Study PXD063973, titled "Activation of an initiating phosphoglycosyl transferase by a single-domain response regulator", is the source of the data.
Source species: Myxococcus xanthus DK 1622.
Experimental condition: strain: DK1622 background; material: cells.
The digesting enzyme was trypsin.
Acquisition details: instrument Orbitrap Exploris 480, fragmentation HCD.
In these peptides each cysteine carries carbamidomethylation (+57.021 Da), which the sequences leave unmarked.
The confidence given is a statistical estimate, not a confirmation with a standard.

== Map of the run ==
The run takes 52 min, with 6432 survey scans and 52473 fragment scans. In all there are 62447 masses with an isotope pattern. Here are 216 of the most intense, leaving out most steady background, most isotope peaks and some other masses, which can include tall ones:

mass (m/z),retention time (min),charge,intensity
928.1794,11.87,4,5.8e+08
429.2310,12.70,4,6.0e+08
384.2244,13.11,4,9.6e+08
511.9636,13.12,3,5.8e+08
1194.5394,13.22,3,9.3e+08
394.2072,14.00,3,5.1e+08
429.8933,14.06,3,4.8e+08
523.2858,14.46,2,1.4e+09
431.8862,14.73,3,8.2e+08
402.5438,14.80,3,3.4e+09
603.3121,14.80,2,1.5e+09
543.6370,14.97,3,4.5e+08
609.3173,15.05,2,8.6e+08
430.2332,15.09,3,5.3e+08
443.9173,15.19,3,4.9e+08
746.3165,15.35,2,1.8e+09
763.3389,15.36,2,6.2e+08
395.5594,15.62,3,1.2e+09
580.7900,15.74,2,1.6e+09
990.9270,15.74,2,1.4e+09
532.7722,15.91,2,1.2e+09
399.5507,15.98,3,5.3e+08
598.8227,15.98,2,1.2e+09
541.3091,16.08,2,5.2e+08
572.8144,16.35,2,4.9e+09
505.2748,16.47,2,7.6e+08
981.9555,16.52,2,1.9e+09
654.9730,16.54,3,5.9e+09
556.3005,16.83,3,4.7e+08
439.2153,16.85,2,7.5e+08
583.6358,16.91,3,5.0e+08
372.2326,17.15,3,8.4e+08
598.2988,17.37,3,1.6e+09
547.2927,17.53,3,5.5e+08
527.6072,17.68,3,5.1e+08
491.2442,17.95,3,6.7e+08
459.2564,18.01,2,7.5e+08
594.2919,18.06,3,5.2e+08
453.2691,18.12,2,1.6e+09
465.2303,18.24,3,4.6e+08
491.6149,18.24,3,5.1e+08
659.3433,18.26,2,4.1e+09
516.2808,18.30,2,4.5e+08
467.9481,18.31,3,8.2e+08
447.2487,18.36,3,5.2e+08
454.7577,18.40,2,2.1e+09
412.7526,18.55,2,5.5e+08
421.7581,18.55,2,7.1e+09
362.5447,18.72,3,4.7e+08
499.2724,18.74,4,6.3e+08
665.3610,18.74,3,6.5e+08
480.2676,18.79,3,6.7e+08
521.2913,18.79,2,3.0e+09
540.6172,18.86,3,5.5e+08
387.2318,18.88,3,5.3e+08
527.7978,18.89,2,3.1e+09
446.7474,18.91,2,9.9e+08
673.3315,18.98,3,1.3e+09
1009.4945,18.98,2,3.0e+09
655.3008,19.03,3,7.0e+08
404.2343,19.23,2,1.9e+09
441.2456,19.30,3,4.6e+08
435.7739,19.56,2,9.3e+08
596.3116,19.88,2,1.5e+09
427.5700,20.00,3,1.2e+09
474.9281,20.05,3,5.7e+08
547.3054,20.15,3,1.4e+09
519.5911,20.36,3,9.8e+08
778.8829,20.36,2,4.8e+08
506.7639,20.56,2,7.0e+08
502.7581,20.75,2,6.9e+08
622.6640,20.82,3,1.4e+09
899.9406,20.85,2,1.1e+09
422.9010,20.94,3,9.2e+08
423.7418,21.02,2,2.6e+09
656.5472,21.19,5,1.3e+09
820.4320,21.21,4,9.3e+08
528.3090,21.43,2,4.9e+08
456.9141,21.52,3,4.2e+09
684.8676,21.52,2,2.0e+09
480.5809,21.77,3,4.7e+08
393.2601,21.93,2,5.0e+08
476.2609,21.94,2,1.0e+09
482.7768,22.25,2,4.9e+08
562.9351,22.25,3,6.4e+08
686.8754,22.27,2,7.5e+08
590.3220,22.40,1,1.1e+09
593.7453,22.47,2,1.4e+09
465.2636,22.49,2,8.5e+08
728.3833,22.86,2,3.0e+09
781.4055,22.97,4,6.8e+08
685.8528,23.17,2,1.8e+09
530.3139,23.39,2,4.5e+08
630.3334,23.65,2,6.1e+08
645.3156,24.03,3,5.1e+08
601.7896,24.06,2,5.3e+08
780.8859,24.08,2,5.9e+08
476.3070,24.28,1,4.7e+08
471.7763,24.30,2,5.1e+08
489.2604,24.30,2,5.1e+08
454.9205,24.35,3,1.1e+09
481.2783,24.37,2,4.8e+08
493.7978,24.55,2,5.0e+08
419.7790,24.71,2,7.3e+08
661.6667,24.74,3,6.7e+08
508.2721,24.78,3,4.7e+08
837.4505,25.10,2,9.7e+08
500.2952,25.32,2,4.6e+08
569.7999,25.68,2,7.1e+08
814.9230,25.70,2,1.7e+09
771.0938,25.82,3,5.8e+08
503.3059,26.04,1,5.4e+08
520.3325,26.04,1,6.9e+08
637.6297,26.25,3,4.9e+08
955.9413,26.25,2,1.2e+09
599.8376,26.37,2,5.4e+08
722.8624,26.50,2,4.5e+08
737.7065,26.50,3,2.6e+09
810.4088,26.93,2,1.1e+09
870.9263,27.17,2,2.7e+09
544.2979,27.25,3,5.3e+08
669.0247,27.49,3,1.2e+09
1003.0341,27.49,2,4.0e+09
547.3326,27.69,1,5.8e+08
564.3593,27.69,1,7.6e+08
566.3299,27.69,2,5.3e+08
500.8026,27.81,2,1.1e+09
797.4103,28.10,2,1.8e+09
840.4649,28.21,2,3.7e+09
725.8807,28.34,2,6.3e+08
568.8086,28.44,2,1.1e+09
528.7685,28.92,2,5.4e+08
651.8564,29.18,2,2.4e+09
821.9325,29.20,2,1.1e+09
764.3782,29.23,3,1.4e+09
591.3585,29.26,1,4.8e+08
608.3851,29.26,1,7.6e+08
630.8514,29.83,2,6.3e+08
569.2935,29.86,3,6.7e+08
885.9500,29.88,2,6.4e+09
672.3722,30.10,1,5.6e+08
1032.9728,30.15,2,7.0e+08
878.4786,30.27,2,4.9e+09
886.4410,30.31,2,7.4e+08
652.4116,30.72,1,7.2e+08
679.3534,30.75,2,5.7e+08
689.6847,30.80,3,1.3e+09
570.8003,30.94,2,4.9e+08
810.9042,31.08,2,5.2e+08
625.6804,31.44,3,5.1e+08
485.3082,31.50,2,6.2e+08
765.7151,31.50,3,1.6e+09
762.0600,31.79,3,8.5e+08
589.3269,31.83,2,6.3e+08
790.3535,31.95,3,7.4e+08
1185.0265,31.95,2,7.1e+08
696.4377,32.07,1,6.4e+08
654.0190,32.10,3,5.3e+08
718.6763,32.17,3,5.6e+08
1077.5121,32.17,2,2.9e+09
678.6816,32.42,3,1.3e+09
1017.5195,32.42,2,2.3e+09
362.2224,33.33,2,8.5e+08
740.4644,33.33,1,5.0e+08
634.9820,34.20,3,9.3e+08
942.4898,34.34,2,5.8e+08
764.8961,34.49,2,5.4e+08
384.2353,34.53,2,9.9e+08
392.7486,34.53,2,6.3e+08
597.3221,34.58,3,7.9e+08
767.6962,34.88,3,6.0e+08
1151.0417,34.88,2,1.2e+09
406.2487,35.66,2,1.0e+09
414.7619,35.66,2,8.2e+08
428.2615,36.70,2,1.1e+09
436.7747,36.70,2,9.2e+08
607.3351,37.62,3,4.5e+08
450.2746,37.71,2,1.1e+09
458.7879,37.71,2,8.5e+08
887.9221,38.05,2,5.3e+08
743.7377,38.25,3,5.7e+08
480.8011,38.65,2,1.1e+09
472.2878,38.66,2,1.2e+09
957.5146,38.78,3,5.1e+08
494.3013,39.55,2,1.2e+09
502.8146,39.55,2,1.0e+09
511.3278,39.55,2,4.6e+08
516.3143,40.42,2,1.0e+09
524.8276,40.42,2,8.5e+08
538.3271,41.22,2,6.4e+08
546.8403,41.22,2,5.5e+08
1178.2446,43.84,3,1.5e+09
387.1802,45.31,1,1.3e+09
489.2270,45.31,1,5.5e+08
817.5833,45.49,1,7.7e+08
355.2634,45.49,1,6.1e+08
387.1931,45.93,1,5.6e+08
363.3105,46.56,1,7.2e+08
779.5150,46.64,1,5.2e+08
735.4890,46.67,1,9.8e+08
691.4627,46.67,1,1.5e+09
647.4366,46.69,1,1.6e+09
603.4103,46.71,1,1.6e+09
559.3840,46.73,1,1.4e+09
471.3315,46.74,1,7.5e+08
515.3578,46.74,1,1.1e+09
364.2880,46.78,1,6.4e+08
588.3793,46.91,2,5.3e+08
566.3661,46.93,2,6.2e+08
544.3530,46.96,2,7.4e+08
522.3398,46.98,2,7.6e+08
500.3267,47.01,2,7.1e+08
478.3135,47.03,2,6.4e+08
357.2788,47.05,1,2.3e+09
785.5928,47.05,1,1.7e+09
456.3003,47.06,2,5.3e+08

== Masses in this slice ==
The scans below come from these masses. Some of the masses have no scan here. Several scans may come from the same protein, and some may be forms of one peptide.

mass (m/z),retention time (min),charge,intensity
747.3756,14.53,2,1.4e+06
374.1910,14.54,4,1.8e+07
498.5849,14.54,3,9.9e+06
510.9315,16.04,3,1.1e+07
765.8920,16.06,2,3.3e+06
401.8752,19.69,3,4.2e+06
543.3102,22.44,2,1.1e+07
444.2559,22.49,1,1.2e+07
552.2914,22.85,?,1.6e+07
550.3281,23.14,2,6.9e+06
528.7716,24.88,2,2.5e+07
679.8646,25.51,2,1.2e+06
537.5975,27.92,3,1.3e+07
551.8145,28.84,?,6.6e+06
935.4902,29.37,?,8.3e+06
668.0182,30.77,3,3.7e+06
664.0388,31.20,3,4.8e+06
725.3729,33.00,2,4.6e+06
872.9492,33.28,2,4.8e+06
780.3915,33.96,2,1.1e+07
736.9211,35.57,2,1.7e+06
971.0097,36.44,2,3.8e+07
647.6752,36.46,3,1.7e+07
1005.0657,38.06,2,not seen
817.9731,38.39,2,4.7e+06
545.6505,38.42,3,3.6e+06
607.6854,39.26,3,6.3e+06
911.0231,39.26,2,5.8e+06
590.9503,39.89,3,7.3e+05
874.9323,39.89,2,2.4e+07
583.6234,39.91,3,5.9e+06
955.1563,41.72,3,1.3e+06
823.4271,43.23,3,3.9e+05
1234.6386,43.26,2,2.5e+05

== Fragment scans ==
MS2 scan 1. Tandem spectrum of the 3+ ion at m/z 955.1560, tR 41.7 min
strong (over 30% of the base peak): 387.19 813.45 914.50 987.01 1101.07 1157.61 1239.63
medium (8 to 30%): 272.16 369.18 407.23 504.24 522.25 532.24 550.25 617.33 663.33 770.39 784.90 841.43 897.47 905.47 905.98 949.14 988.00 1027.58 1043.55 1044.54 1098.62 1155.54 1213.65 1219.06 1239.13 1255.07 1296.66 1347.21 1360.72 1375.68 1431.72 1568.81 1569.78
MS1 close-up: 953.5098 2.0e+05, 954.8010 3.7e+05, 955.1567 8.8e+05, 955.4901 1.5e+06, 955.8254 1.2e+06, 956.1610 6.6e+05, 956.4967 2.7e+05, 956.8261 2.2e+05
Fragment annotation:
y5 617.33
y7 +PV 813.45
y7²⁺ 407.23
y8 +T 914.50
y9 +L 1027.58
y10 +A 1098.62
y11 +D 1213.65
y12 +F 1360.72
y13 +A 1431.72
y14 +H 1568.81
y14²⁺ 784.90
y16²⁺ +QL 905.47
y17²⁺ +Y 987.01
y18²⁺ +L 1043.55
y19²⁺ +D 1101.07
y20²⁺ +I 1157.61
y21²⁺ +Y 1239.13
y22²⁺ +D 1296.66
y24²⁺ +GT 1375.68
b3 +LGT 272.16
b4 +D 387.19
b5 +Y 550.25
b6 +I 663.33
y8-NH3 897.47
b4-H2O 369.18
b5-H2O 532.24
parent-H2O³⁺ 949.14
y16²⁺ 13C 905.98
y21²⁺ 13C 1239.63
Peptide: LGTDYIDLYQLHAFDALTPVEEALR, 99%

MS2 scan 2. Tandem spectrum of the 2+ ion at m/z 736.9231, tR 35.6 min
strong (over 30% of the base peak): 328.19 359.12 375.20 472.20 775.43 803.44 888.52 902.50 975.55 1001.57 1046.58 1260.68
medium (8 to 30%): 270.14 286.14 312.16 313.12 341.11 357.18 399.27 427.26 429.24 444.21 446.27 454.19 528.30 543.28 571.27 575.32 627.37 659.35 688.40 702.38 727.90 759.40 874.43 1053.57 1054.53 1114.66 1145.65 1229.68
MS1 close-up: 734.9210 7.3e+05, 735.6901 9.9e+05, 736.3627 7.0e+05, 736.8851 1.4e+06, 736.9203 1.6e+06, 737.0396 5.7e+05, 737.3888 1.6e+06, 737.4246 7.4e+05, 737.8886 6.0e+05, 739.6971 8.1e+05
Fragment annotation:
y4 446.27
y5 +E 575.32
y6 +L 688.40
y7 +S 775.43
y8 +L 888.52
y9 +S 975.55
y10 +A 1046.58
y11 +V 1145.65
y12 +D 1260.68
b3 +LVD 328.19
b4 +V 427.26
int DVA 286.14
Peptide: LVDVASLSLEALSR, 99%

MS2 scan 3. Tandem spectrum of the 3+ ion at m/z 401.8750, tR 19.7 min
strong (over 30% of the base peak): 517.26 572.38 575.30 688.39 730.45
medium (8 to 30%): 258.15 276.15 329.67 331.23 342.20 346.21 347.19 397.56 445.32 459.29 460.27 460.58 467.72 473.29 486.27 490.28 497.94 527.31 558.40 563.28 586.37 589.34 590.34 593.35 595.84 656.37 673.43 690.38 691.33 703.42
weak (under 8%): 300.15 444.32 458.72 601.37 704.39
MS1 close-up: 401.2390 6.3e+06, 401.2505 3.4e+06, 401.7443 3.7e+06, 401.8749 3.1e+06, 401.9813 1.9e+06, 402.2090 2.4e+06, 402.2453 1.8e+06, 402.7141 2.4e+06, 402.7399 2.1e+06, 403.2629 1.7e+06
Fragment annotation:
y5²⁺ 329.67
y7²⁺ +EF 467.72
y8²⁺ +V 517.26
y7-H2O²⁺ 458.72
Peptide: GLVEFPDDRR, 90%

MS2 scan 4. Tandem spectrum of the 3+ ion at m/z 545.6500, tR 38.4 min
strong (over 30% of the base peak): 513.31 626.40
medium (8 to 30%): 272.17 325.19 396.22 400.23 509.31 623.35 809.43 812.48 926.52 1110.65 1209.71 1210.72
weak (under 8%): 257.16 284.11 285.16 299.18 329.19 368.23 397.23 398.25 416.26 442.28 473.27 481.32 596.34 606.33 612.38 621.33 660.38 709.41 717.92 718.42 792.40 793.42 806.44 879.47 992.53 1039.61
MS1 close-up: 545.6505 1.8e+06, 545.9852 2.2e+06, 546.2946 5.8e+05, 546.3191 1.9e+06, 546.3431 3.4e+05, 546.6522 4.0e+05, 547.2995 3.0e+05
Fragment annotation:
y2 +RP 272.17
y3 +Q 400.23
y4 +L 513.31
y4²⁺ 257.16
y5 +L 626.40
y6 +W 812.48
y7 +N 926.52
y8 +I 1039.61
y9 +A 1110.65
y10 +V 1209.71
y12²⁺ +PQ 717.92
b6 596.34
b8-NH3 806.44
b9-NH3 992.53
int VPQ 325.19
int PQVA 396.22
int PQVAI 509.31
int PQVAIN 623.35
y12²⁺ 13C 718.42
y10 13C 1210.72
Peptide: TVPQVAINWLLQRP, 99%

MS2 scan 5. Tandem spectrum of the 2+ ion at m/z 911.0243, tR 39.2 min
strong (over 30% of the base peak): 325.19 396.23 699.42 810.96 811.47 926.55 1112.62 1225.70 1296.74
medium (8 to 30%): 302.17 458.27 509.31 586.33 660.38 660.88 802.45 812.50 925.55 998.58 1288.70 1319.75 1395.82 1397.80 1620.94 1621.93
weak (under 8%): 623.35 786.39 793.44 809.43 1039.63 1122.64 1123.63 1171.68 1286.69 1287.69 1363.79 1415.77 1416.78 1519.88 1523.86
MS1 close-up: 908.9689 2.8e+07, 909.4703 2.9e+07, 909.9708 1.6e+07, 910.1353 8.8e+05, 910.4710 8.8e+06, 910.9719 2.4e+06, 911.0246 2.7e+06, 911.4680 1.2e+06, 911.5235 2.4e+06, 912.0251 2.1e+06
Compared with scan 4, this peptide measures about 186.11 Da heavier. Moved by the same mass: that scan's y2 to 458.27 (y4 here), y3 to 586.33 (y5 here), y4 to 699.42 (y6 here), y5 to 812.50 (y7 here), y6 to 998.58 (y8 here).
Fragment annotation:
y3 +PSV 302.17
y4 +R 458.27
y5 +Q 586.33
y6 +L 699.42
y7 +L 812.50
y8 +W 998.58
y9 +N 1112.62
y10 +I 1225.70
y11 +A 1296.74
y12 +V 1395.82
y13 +Q 1523.86
y14 +P 1620.94
y14²⁺ 810.96
b10 1122.64
b12 +LQ 1363.79
b13 +R 1519.88
y14-NH3²⁺ 802.45
int VPQ 325.19
int PQVA 396.23
int PQVAI 509.31
int PQVAIN 623.35
y14²⁺ 13C 811.47
y14 13C 1621.93
Peptide: TVPQVAINWLLQRPSV, 99%

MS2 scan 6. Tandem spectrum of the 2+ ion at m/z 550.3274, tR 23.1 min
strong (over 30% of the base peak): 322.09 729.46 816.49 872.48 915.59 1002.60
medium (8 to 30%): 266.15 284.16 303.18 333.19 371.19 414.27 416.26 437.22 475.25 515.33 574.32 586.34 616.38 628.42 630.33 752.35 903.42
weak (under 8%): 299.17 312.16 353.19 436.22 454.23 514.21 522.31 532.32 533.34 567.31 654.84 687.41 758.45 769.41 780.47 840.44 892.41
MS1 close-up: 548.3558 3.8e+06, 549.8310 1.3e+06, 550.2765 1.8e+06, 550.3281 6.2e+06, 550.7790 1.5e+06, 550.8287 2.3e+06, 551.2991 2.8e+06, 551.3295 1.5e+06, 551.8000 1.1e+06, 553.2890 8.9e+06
Fragment annotation:
y3 +GAR 303.18
y4 +I 416.26
y5 +V 515.33
y6 +I 628.42
y7 +T 729.46
y8 +S 816.49
y10 +SV 1002.60
b3 +PSV 284.16
b4 +S 371.19
b3-H2O 266.15
b4-H2O 353.19
b5-H2O 454.23
b6-H2O 567.31
Peptide: PSVSTIVIGAR, 99%

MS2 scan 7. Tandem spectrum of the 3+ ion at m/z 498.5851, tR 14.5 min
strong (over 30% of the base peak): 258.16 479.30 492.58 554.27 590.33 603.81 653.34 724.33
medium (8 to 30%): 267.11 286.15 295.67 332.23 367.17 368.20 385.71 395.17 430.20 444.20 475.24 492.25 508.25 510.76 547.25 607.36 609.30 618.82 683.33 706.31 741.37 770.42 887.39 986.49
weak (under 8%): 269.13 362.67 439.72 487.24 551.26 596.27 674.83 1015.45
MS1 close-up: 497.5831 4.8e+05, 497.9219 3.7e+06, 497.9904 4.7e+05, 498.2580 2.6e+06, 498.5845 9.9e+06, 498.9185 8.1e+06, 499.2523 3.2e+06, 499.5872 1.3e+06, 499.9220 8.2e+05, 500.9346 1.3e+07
Fragment annotation:
y3 +GKK 332.23
y4 +F 479.30
y5 +Q 607.36
y6 +Y 770.42
y6²⁺ 385.71
y8 +TD 986.49
y10²⁺ +HI 618.82
b4 395.17
b5 +I 508.25
b6 +T 609.30
b7 +D 724.33
b7²⁺ 362.67
b8 +Y 887.39
b8²⁺ 444.20
b9 +Q 1015.45
y5-NH3 590.33
y5-NH3²⁺ 295.67
y11-NH3²⁺ 674.83
b7-H2O 706.31
a4 367.17
parent-H2O³⁺ 492.58
int EH 267.11
Peptide: GAEHITDYQFGKK, 99%

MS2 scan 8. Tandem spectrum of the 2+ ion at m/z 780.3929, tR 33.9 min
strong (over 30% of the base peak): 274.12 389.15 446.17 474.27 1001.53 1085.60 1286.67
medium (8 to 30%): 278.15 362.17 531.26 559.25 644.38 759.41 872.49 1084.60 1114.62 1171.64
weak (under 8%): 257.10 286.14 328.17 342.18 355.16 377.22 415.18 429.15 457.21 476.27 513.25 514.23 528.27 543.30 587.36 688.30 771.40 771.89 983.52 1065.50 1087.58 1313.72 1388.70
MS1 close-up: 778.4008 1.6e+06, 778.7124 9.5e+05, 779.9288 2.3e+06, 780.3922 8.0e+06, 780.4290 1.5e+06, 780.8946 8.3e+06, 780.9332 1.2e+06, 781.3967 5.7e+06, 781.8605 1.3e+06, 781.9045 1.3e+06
Fragment annotation:
y2 +MK 278.15
y3 +V 377.22
y4 +P 474.27
y5 +L 587.36
y6 +G 644.38
y7 +D 759.41
y8 +L 872.49
y9 +E 1001.53
y10 +I 1114.62
y11 +G 1171.64
y12 +D 1286.67
b2 +CL 274.12
b3 +D 389.15
b4 +G 446.17
b5 +I 559.25
b6 +E 688.30
y9-H2O 983.52
a5 531.26
parent-H2O²⁺ 771.40
int LDG 286.14
int PVM 328.17
int DGIE 415.18
Peptide: CLDGIELDGLPVMK, 99%

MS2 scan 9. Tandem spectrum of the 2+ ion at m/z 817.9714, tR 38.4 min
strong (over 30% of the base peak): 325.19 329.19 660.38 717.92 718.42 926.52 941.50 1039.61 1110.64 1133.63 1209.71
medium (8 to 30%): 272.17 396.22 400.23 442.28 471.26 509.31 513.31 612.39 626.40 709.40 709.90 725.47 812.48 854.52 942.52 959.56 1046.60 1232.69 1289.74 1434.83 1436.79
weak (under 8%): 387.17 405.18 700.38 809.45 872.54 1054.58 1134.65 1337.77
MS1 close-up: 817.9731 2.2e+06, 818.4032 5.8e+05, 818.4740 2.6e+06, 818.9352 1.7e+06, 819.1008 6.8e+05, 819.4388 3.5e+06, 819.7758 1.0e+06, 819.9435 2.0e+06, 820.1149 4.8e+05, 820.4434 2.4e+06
Same neutral mass as scan 4, at another charge and at about the same time. The peaks in common include scan 4's y4, y5, y6, y7, y8, y9, y10 and y12²⁺.
Fragment annotation:
y2 +RP 272.17
y3 +Q 400.23
y4 +L 513.31
y5 +L 626.40
y6 +W 812.48
y7 +N 926.52
y8 +I 1039.61
y9 +A 1110.64
y10 +V 1209.71
y11 +Q 1337.77
y12 +P 1434.83
y12²⁺ 717.92
y12-NH3²⁺ 709.40
int VPQ 325.19
int PQVA 396.22
int PQVAI 509.31
y12-NH3²⁺ 13C 709.90
y12²⁺ 13C 718.42
Peptide: TVPQVAINWLLQRP, 99%

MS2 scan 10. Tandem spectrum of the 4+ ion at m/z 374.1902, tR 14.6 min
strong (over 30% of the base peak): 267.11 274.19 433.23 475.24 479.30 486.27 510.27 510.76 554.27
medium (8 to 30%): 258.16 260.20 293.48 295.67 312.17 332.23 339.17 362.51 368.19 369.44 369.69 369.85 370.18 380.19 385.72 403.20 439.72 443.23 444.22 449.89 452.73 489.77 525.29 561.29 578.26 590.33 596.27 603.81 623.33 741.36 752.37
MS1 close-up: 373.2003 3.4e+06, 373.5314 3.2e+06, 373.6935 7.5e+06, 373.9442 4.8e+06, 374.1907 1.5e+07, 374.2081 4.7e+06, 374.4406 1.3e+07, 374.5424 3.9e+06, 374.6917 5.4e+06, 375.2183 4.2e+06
The same neutral mass as scan 7, at another charge and at about the same time. The peaks in common include scan 7's y3, y4 and y6²⁺.
Fragment annotation:
y3 +GKK 332.23
y4 +F 479.30
y6²⁺ +YQ 385.72
y7²⁺ +D 443.23
y5-NH3 590.33
y5-NH3²⁺ 295.67
parent-H2O⁴⁺ 369.69
Peptide: GAEHITDYQFGKK, 90%

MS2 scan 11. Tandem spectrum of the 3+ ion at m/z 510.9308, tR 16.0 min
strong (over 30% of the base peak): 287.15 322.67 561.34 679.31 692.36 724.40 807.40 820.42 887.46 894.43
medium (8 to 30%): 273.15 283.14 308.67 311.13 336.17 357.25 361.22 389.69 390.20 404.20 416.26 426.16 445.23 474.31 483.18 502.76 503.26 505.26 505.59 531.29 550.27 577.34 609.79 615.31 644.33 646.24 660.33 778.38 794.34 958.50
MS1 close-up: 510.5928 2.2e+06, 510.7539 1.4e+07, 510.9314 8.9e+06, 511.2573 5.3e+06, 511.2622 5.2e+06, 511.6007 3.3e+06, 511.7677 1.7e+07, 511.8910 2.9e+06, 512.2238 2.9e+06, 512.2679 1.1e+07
Fragment annotation:
y3 +VSR 361.22
y4 +L 474.31
y5 +S 561.34
y6 +Y 724.40
y7 +Y 887.46
y8 +A 958.50
b4 445.23
b5²⁺ +Q 287.15
b6 +A 644.33
b6²⁺ 322.67
b7²⁺ +Y 404.20
parent-NH3³⁺ 505.26
parent-NH3³⁺ 13C 505.59
Peptide: HVAHQAYYSLVSR, 99%

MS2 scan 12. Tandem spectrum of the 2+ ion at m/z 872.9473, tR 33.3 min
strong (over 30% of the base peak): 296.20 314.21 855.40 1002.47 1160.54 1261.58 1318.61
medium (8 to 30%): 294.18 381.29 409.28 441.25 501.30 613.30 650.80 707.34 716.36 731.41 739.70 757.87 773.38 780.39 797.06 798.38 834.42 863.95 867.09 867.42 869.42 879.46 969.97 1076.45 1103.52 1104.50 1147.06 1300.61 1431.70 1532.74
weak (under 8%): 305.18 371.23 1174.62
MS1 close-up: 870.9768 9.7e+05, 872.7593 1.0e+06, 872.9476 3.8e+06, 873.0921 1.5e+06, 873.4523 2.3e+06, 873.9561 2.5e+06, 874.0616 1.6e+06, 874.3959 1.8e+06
Fragment annotation:
y2 +FK 294.18
y3 +F 441.25
y5 +GD 613.30
y7 +GQ 798.38
y8 +G 855.40
y9 +F 1002.47
y10 +T 1103.52
y11 +G 1160.54
y12 +T 1261.58
y13 +G 1318.61
y14 +L 1431.70
y14²⁺ 716.36
y15 +T 1532.74
b3 +VLT 314.21
y13-H2O 1300.61
y13-H2O²⁺ 650.80
y14-H2O²⁺ 707.34
y15-H2O²⁺ 757.87
b3-H2O 296.20
b4-H2O 409.28
parent-H2O²⁺ 863.95
Peptide: VLTLGTGTFGGQGDFFK, 99%

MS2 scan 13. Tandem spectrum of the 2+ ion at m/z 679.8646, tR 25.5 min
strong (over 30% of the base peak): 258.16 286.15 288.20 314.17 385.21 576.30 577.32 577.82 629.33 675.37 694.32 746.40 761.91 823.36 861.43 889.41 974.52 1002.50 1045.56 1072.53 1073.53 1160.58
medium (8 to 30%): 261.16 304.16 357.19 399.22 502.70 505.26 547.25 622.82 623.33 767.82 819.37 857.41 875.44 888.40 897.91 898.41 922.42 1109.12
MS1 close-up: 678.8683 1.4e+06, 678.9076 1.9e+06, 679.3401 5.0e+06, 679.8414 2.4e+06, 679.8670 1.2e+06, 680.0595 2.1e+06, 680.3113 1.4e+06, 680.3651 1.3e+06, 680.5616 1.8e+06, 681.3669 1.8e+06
Fragment annotation:
y5 505.26
y6 +A 576.30
y7 +V 675.37
y8 +A 746.40
y9 +D 861.43
y10 +L 974.52
y11 +A 1045.56
y12 +D 1160.58
b3 +VVD 314.17
b4 +A 385.21
int VDAL 399.22
Peptide: VVDALDAVAAETGK, 99%
Likely co-fragmented peptide: WVALSGDPEDIR (2+), giving y2 288.20, b3 357.19, y5 629.33, y8 888.40, y10 1072.53

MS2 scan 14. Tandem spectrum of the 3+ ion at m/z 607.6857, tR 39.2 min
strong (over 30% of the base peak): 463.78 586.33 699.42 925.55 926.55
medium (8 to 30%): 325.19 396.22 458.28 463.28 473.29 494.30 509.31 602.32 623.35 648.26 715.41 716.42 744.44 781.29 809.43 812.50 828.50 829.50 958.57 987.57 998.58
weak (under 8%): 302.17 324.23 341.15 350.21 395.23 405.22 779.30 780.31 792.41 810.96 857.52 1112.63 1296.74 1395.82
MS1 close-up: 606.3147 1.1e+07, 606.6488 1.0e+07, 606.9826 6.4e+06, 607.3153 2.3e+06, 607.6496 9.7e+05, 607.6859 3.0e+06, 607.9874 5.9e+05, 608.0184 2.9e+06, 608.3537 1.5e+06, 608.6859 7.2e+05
The same neutral mass as scan 5, in a different charge state and at about the same time. Shared peaks include scan 5's y5, y6, y7, y8, y9, y11, y12 and y14²⁺.
Fragment annotation:
y3 +PSV 302.17
y4 +R 458.28
y5 +Q 586.33
y6 +L 699.42
y6²⁺ 350.21
y7 +L 812.50
y8 +W 998.58
y9 +N 1112.63
y11 +AI 1296.74
y12 +V 1395.82
y14²⁺ +PQ 810.96
int VPQ 325.19
int PQVA 396.22
int PQVAI 509.31
int PQVAIN 623.35
Peptide: TVPQVAINWLLQRPSV, 99%

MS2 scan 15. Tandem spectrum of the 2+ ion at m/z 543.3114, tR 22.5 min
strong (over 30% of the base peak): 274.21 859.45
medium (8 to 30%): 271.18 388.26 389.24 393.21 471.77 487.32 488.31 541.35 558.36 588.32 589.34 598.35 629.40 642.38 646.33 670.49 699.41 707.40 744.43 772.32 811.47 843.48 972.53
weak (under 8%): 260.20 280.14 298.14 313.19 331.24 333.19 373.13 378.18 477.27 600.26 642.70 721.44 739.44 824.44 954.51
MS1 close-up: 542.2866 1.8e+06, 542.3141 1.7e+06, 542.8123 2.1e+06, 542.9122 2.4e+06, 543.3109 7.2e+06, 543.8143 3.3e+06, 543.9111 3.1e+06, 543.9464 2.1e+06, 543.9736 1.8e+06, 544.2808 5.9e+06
Fragment annotation:
y2 +LK 260.20
y3 +A 331.24
y4 +G 388.26
y5 +V 487.32
y6 +A 558.36
y7 +A 629.40
y8 +D 744.43
y9 +D 859.45
y10 +I 972.53
int DDAA 373.13
Peptide: LIDDAAVGALK, 99%

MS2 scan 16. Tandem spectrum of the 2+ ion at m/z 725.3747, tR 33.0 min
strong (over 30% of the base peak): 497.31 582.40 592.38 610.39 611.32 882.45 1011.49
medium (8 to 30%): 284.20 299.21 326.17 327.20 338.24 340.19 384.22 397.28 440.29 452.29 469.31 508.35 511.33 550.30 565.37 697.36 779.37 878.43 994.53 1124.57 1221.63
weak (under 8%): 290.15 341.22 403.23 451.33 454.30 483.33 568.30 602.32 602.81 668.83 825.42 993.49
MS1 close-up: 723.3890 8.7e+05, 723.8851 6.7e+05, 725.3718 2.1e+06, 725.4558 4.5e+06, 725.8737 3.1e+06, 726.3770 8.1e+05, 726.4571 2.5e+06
Fragment annotation:
y2 +DR 290.15
y3 +I 403.23
y4 +F 550.30
y5 +F 697.36
y6 +Q 825.42
y7 +G 882.45
y8 +E 1011.49
y9 +L 1124.57
y10 +P 1221.63
y10²⁺ 611.32
y11²⁺ +D 668.83
b3 +IDP 326.17
b5 +LE 568.30
y10-H2O²⁺ 602.32
y10-NH3²⁺ 602.81
int PLE 340.19
Peptide: IDPLEGQFFIDR, 99%

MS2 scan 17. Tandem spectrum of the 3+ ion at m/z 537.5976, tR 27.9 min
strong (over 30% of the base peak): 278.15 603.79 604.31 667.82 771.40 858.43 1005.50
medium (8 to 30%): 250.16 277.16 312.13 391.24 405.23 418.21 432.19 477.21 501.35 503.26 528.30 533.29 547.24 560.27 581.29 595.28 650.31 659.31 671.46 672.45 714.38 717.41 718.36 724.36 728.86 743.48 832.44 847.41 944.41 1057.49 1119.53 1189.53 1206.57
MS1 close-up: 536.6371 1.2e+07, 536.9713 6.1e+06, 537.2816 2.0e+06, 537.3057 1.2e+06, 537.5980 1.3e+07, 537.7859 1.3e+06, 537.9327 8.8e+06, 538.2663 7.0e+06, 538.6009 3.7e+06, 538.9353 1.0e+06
Fragment annotation:
y2 +MK 278.15
y3 +L 391.24
y4 +H 528.30
y5 +W 714.38
y6 +G 771.40
y7 +S 858.43
y8 +F 1005.50
y8²⁺ 503.26
y9²⁺ +N 560.27
y10 +S 1206.57
y10²⁺ 603.79
y12²⁺ +GA 667.82
y13²⁺ +I 724.36
b2 +YI 277.16
y10-NH3²⁺ 595.28
y12-NH3²⁺ 659.31
Peptide: YIGASNFSGWHLMK, 99%

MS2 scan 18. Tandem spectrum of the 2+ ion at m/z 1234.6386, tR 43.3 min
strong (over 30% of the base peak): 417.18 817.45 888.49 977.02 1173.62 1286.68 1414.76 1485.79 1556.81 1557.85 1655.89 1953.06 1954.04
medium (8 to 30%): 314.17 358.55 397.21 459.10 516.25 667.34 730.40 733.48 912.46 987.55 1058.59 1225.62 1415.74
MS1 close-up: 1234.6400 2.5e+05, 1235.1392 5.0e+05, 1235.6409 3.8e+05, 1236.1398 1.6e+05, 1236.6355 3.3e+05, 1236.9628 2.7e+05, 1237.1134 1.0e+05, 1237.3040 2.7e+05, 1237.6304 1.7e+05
Fragment annotation:
y8 730.40
y9 +S 817.45
y10 +A 888.49
y11 +V 987.55
y12 +A 1058.59
y13 +D 1173.62
y14 +I 1286.68
y15 +Q 1414.76
y16 +A 1485.79
y17 +A 1556.81
y18 +V 1655.89
y21 +PEA 1953.06
y21²⁺ 977.02
b3 +VDV 314.17
b5 +MA 516.25
b9 912.46
parent-H2O²⁺ 1225.62
int PEAV 397.21
int DVMA 417.18
Peptide: VDVMAPEAVAAQIDAVASDIGAGAVK, 99%

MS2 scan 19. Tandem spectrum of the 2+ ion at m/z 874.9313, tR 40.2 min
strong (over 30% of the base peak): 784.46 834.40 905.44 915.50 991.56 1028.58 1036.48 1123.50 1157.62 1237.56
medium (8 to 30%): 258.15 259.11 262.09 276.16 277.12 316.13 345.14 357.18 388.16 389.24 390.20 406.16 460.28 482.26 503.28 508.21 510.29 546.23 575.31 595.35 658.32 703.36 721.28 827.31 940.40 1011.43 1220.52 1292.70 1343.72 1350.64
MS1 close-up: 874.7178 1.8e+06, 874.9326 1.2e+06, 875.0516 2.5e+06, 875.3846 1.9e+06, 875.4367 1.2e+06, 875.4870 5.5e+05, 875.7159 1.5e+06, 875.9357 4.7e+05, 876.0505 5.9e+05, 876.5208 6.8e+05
Fragment annotation:
y3 +DQK 390.20
y4 +L 503.28
y7 +PLA 784.46
y8 +M 915.50
y9 +L 1028.58
y10 +E 1157.62
b2 +EF 277.12
b3 +E 406.16
b5 +WE 721.28
y2-NH3 258.15
b2-H2O 259.11
int LDQ 357.18
int PLALD 510.29
Peptide: EFEWELMPLALDQK, 99%

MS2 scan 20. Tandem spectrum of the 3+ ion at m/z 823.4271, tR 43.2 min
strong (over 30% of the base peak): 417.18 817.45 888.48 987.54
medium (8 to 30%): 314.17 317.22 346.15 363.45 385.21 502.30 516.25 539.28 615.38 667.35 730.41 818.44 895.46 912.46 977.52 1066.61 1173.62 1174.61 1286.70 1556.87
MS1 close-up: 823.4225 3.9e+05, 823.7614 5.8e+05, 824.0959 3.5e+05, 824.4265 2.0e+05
The same neutral mass as scan 18, at another charge and at about the same time. Recurring here: that scan's b5, b9, y8, y9, y10, y11, y13 and y14.
Fragment annotation:
y3 +AVK 317.22
y6 +GAG 502.30
y7 +I 615.38
y8 +D 730.41
y9 +S 817.45
y10 +A 888.48
y11 +V 987.54
y13 +DA 1173.62
y14 +I 1286.70
b3 +VDV 314.17
b5 +MA 516.25
b9 912.46
int DVMA 417.18
int PEAVAA 539.28
Peptide: VDVMAPEAVAAQIDAVASDIGAGAVK, 90%

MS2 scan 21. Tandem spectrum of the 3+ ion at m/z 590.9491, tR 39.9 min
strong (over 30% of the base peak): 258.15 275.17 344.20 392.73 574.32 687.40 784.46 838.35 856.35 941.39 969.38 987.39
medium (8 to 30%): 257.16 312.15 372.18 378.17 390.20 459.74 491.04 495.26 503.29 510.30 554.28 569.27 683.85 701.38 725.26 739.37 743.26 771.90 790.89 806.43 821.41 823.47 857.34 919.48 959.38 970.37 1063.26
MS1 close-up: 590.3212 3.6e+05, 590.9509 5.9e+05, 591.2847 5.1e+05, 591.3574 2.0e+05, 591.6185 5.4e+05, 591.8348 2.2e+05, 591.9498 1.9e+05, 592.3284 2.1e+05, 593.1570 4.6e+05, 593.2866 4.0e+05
Against scan 19, this peptide measures about 21.98 Da heavier. Shared peaks include scan 19's y3, y4 and y7. Shifted by that mass: that scan's b5 to 743.26.
Fragment annotation:
y2 +QK 275.17
y3 +D 390.20
y4 +L 503.29
y5 +A 574.32
y6 +L 687.40
y6²⁺ 344.20
y7 +P 784.46
y7²⁺ 392.73
y13²⁺ 821.41
b5 743.26
b6 +L 856.35
b7 +M 987.39
y2-H2O 257.16
y2-NH3 258.15
y3-H2O 372.18
b5-H2O 725.26
b6-H2O 838.35
b7-H2O 969.38
int PLALD 510.30
Peptide: EFEWELMPLALDQK, carrying a sodium ion in place of a proton (+21.982 Da) at an undetermined site, 90%

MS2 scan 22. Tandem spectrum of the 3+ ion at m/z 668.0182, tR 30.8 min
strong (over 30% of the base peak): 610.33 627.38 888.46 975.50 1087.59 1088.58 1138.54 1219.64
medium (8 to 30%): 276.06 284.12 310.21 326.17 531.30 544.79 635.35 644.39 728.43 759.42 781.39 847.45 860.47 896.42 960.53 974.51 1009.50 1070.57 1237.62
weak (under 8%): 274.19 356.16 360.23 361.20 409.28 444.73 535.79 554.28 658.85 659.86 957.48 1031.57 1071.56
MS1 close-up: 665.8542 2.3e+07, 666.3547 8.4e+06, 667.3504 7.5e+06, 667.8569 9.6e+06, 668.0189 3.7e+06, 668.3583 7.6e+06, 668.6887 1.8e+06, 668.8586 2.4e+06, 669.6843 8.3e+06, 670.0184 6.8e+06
Fragment annotation:
y2 +VR 274.19
y11 1219.64
y11²⁺ 610.33
y12²⁺ +V 659.86
b2 +DC 276.06
Peptide: DCVPLVVPPVTLEGHDVR, 60% or another sequence or form, 40%

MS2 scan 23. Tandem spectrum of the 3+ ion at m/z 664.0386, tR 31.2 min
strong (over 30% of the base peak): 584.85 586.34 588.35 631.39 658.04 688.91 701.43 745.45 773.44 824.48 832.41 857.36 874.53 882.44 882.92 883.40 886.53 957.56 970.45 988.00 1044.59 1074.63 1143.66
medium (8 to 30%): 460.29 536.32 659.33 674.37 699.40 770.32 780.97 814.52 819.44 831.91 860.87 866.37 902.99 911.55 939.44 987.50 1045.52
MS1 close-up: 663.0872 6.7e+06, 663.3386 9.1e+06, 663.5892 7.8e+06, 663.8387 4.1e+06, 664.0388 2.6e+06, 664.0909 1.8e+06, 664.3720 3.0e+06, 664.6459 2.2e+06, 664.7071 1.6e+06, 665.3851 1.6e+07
Fragment annotation:
y4 460.29
y5 +Q 588.35
y6 +L 701.43
y7 +L 814.52
y9 +PY 1074.63
y10²⁺ +P 586.34
parent-H2O³⁺ 658.04
Peptide: LSKYPETPPYLLQLATR, 90%

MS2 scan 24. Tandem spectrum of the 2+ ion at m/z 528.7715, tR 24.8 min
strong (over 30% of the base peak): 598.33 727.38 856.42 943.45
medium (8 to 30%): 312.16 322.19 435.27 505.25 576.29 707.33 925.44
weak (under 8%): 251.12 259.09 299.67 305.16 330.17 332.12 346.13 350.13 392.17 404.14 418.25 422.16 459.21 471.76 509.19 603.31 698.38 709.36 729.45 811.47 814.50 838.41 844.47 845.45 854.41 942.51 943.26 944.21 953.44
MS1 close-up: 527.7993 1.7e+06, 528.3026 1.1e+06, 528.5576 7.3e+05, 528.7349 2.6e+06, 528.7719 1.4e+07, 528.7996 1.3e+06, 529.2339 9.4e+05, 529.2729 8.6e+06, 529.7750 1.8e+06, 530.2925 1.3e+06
Fragment annotation:
y2 +FR 322.19
y3 +L 435.27
y4 +Y 598.33
y4²⁺ 299.67
y5 +E 727.38
y6 +E 856.42
y7 +S 943.45
b3 +LSE 330.17
b4 +E 459.21
y2-NH3 305.16
y3-NH3 418.25
y5-H2O 709.36
y6-H2O 838.41
y7-H2O 925.44
b3-H2O 312.16
int EE 259.09
int SEE 346.13
int EEY-H2O 404.14
int EEY 422.16
int SEEY 509.19
Peptide: LSEEYLFR, 99%

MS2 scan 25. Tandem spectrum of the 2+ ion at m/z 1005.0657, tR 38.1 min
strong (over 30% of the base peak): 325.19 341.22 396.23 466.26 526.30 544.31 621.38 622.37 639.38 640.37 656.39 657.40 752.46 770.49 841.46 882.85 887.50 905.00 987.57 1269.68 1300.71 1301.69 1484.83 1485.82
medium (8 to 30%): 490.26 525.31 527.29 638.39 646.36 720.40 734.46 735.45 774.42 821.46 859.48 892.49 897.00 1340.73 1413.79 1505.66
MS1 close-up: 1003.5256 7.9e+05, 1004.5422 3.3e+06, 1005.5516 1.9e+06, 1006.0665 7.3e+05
Against scan 14, this peptide measures about 188.08 Da heavier. Shifted by that mass: that scan's y3 to 490.26 (y5 here), y4 to 646.36 (y6 here), y5 to 774.42 (y7 here), y6 to 887.50 (y8 here), y9 to 1300.71 (y11 here).
Fragment annotation:
y5 490.26
y6 +R 646.36
y7 +Q 774.42
y8 +L 887.50
y11 +NWL 1300.71
y12 +I 1413.79
y13 +A 1484.83
y16²⁺ +PQV 905.00
b5 525.31
int VPQ 325.19
int PQVA 396.23
Peptide: TVPQVAINWLLQRPSVST, 90%

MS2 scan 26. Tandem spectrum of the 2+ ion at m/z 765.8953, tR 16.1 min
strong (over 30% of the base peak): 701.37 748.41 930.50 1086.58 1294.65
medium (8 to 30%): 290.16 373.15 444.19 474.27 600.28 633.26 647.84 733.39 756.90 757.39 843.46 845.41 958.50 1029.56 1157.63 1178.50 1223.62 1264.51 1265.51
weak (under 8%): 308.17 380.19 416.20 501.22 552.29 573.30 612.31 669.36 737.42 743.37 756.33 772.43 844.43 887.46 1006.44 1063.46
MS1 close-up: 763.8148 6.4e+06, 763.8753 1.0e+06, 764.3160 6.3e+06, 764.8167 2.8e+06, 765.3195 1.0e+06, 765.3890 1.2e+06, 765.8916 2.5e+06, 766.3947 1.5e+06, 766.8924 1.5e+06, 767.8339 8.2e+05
Fragment annotation:
y7 887.46
y8 +A 958.50
y9 +Q 1086.58
y10 +H 1223.62
y10²⁺ 612.31
y11 +A 1294.65
y11²⁺ 647.84
b3 +HVA 308.17
b3-H2O 290.16
parent-H2O²⁺ 756.90
parent-NH3²⁺ 757.39
Peptide: HVAHQAYYSLVSR, 90%

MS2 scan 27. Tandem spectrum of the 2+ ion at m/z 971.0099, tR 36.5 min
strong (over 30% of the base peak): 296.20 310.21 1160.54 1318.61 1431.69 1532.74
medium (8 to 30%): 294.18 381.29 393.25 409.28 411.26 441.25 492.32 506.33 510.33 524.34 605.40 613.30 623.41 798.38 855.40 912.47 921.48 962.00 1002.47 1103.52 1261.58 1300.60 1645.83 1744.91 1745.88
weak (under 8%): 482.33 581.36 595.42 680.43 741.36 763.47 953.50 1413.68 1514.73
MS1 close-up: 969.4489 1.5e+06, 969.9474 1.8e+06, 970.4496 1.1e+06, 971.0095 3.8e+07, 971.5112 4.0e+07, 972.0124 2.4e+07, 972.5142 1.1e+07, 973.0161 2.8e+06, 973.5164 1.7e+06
Compared with scan 12, this peptide measures about 196.13 Da heavier. The peaks in common include scan 12's y8, y9, y10, y11, y12, y13, y14 and y15. Moved by the same mass: scan 12's b3 to 510.33 (b5 here).
Fragment annotation:
y2 +FK 294.18
y3 +F 441.25
y5 +GD 613.30
y6 +Q 741.36
y7 +G 798.38
y8 +G 855.40
y9 +F 1002.47
y10 +T 1103.52
y11 +G 1160.54
y12 +T 1261.58
y13 +G 1318.61
y14 +L 1431.69
y15 +T 1532.74
y16 +L 1645.83
y17 +V 1744.91
y18²⁺ +P 921.48
b3 +VPV 296.20
b4 +L 409.28
b5 +T 510.33
b6 +L 623.41
b7 +G 680.43
y13-H2O 1300.60
y14-H2O 1413.68
y15-H2O 1514.73
y18-H2O²⁺ 912.47
b5-H2O 492.32
b6-H2O 605.40
b8-H2O 763.47
a4 381.29
a5 482.33
a6 595.42
parent-H2O²⁺ 962.00
int PVL 310.21
int PVLT 411.26
int PVLTL 524.34
int PVLTLG 581.36
Peptide: VPVLTLGTGTFGGQGDFFK, 99%

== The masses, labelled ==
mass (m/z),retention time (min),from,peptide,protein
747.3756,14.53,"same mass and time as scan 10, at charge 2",GAEHITDYQFGKK,CENP-V/GFA domain-containing protein (Q1CZR1)
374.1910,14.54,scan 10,GAEHITDYQFGKK,CENP-V/GFA domain-containing protein (Q1CZR1)
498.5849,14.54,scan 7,GAEHITDYQFGKK,CENP-V/GFA domain-containing protein (Q1CZR1)
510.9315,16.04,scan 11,HVAHQAYYSLVSR,"Oxidoreductase, aldo/keto reductase family (Q1CWR7)"
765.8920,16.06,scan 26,HVAHQAYYSLVSR,"Oxidoreductase, aldo/keto reductase family (Q1CWR7)"
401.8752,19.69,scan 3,GLVEFPDDRR,pilG
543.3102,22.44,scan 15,LIDDAAVGALK,thiD
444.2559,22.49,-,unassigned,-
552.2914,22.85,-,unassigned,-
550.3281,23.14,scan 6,PSVSTIVIGAR,"Oxidoreductase, aldo/keto reductase family (Q1CWR7)"
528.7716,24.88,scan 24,LSEEYLFR,"Oxidoreductase, aldo/keto reductase family (Q1CWR7)"
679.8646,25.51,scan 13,VVDALDAVAAETGK,"Oxidoreductase, aldo/keto reductase family (Q1CWR7)"
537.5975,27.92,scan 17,YIGASNFSGWHLMK,"Oxidoreductase, aldo/keto reductase family (Q1CWR7)"
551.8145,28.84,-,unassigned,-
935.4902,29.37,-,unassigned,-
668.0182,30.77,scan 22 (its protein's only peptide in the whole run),DCVPLVVPPVTLEGHDVR (uncertain),"Acetyltransferase, GNAT family (Q1DDF0), if the peptide is right (rests on one peptide)"
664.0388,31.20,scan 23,LSKYPETPPYLLQLATR,pilG
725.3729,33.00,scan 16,IDPLEGQFFIDR,pilG
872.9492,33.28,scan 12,VLTLGTGTFGGQGDFFK,"Oxidoreductase, aldo/keto reductase family (Q1CWR7)"
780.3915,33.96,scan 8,CLDGIELDGLPVMK,CENP-V/GFA domain-containing protein (Q1CZR1)
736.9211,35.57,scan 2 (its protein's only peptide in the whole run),LVDVASLSLEALSR,rlmN2 (rests on one peptide)
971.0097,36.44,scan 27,VPVLTLGTGTFGGQGDFFK,"Oxidoreductase, aldo/keto reductase family (Q1CWR7)"
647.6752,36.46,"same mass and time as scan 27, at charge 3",VPVLTLGTGTFGGQGDFFK,"Oxidoreductase, aldo/keto reductase family (Q1CWR7)"
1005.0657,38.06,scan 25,TVPQVAINWLLQRPSVST,"Oxidoreductase, aldo/keto reductase family (Q1CWR7)"
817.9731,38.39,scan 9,TVPQVAINWLLQRP,"Oxidoreductase, aldo/keto reductase family (Q1CWR7)"
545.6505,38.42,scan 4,TVPQVAINWLLQRP,"Oxidoreductase, aldo/keto reductase family (Q1CWR7)"
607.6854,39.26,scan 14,TVPQVAINWLLQRPSV,"Oxidoreductase, aldo/keto reductase family (Q1CWR7)"
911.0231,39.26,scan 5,TVPQVAINWLLQRPSV,"Oxidoreductase, aldo/keto reductase family (Q1CWR7)"
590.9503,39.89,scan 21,"EFEWELMPLALDQK plus a sodium ion in place of a proton (+21.982 Da), site not determined","Oxidoreductase, aldo/keto reductase family (Q1CWR7)"
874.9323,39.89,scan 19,EFEWELMPLALDQK,"Oxidoreductase, aldo/keto reductase family (Q1CWR7)"
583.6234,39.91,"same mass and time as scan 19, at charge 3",EFEWELMPLALDQK,"Oxidoreductase, aldo/keto reductase family (Q1CWR7)"
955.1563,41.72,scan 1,LGTDYIDLYQLHAFDALTPVEEALR,"Oxidoreductase, aldo/keto reductase family (Q1CWR7)"
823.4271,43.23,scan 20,VDVMAPEAVAAQIDAVASDIGAGAVK,thiD
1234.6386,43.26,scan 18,VDVMAPEAVAAQIDAVASDIGAGAVK,thiD

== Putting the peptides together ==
- Scans 1, 4, 5, 6, 9, 11, 12, 13, 14, 17, 19, 21, 24, 25, 26 and 27: 12 peptides of Oxidoreductase, aldo/keto reductase family (MXAN_7043, Q1CWR7). These scans cover residues 15-33, 119-143, 156-169, 182-208 and 250-295 of its 348 residues.
- Scans 3, 16 and 23: 3 peptides of PilG (pilG, O30384). These scans cover residues 148-157, 183-199 and 278-289 of its 331 residues.
- Scans 7, 8 and 10: 2 peptides of CENP-V/GFA domain-containing protein (MXAN_5977, Q1CZR1). These scans cover residues 69-81 and 114-127 of its 133 residues.
- Scans 15, 18 and 20: 2 peptides of hydroxymethylpyrimidine kinase (thiD, Q1DA15). These scans cover residues 59-84 and 123-133 of its 272 residues.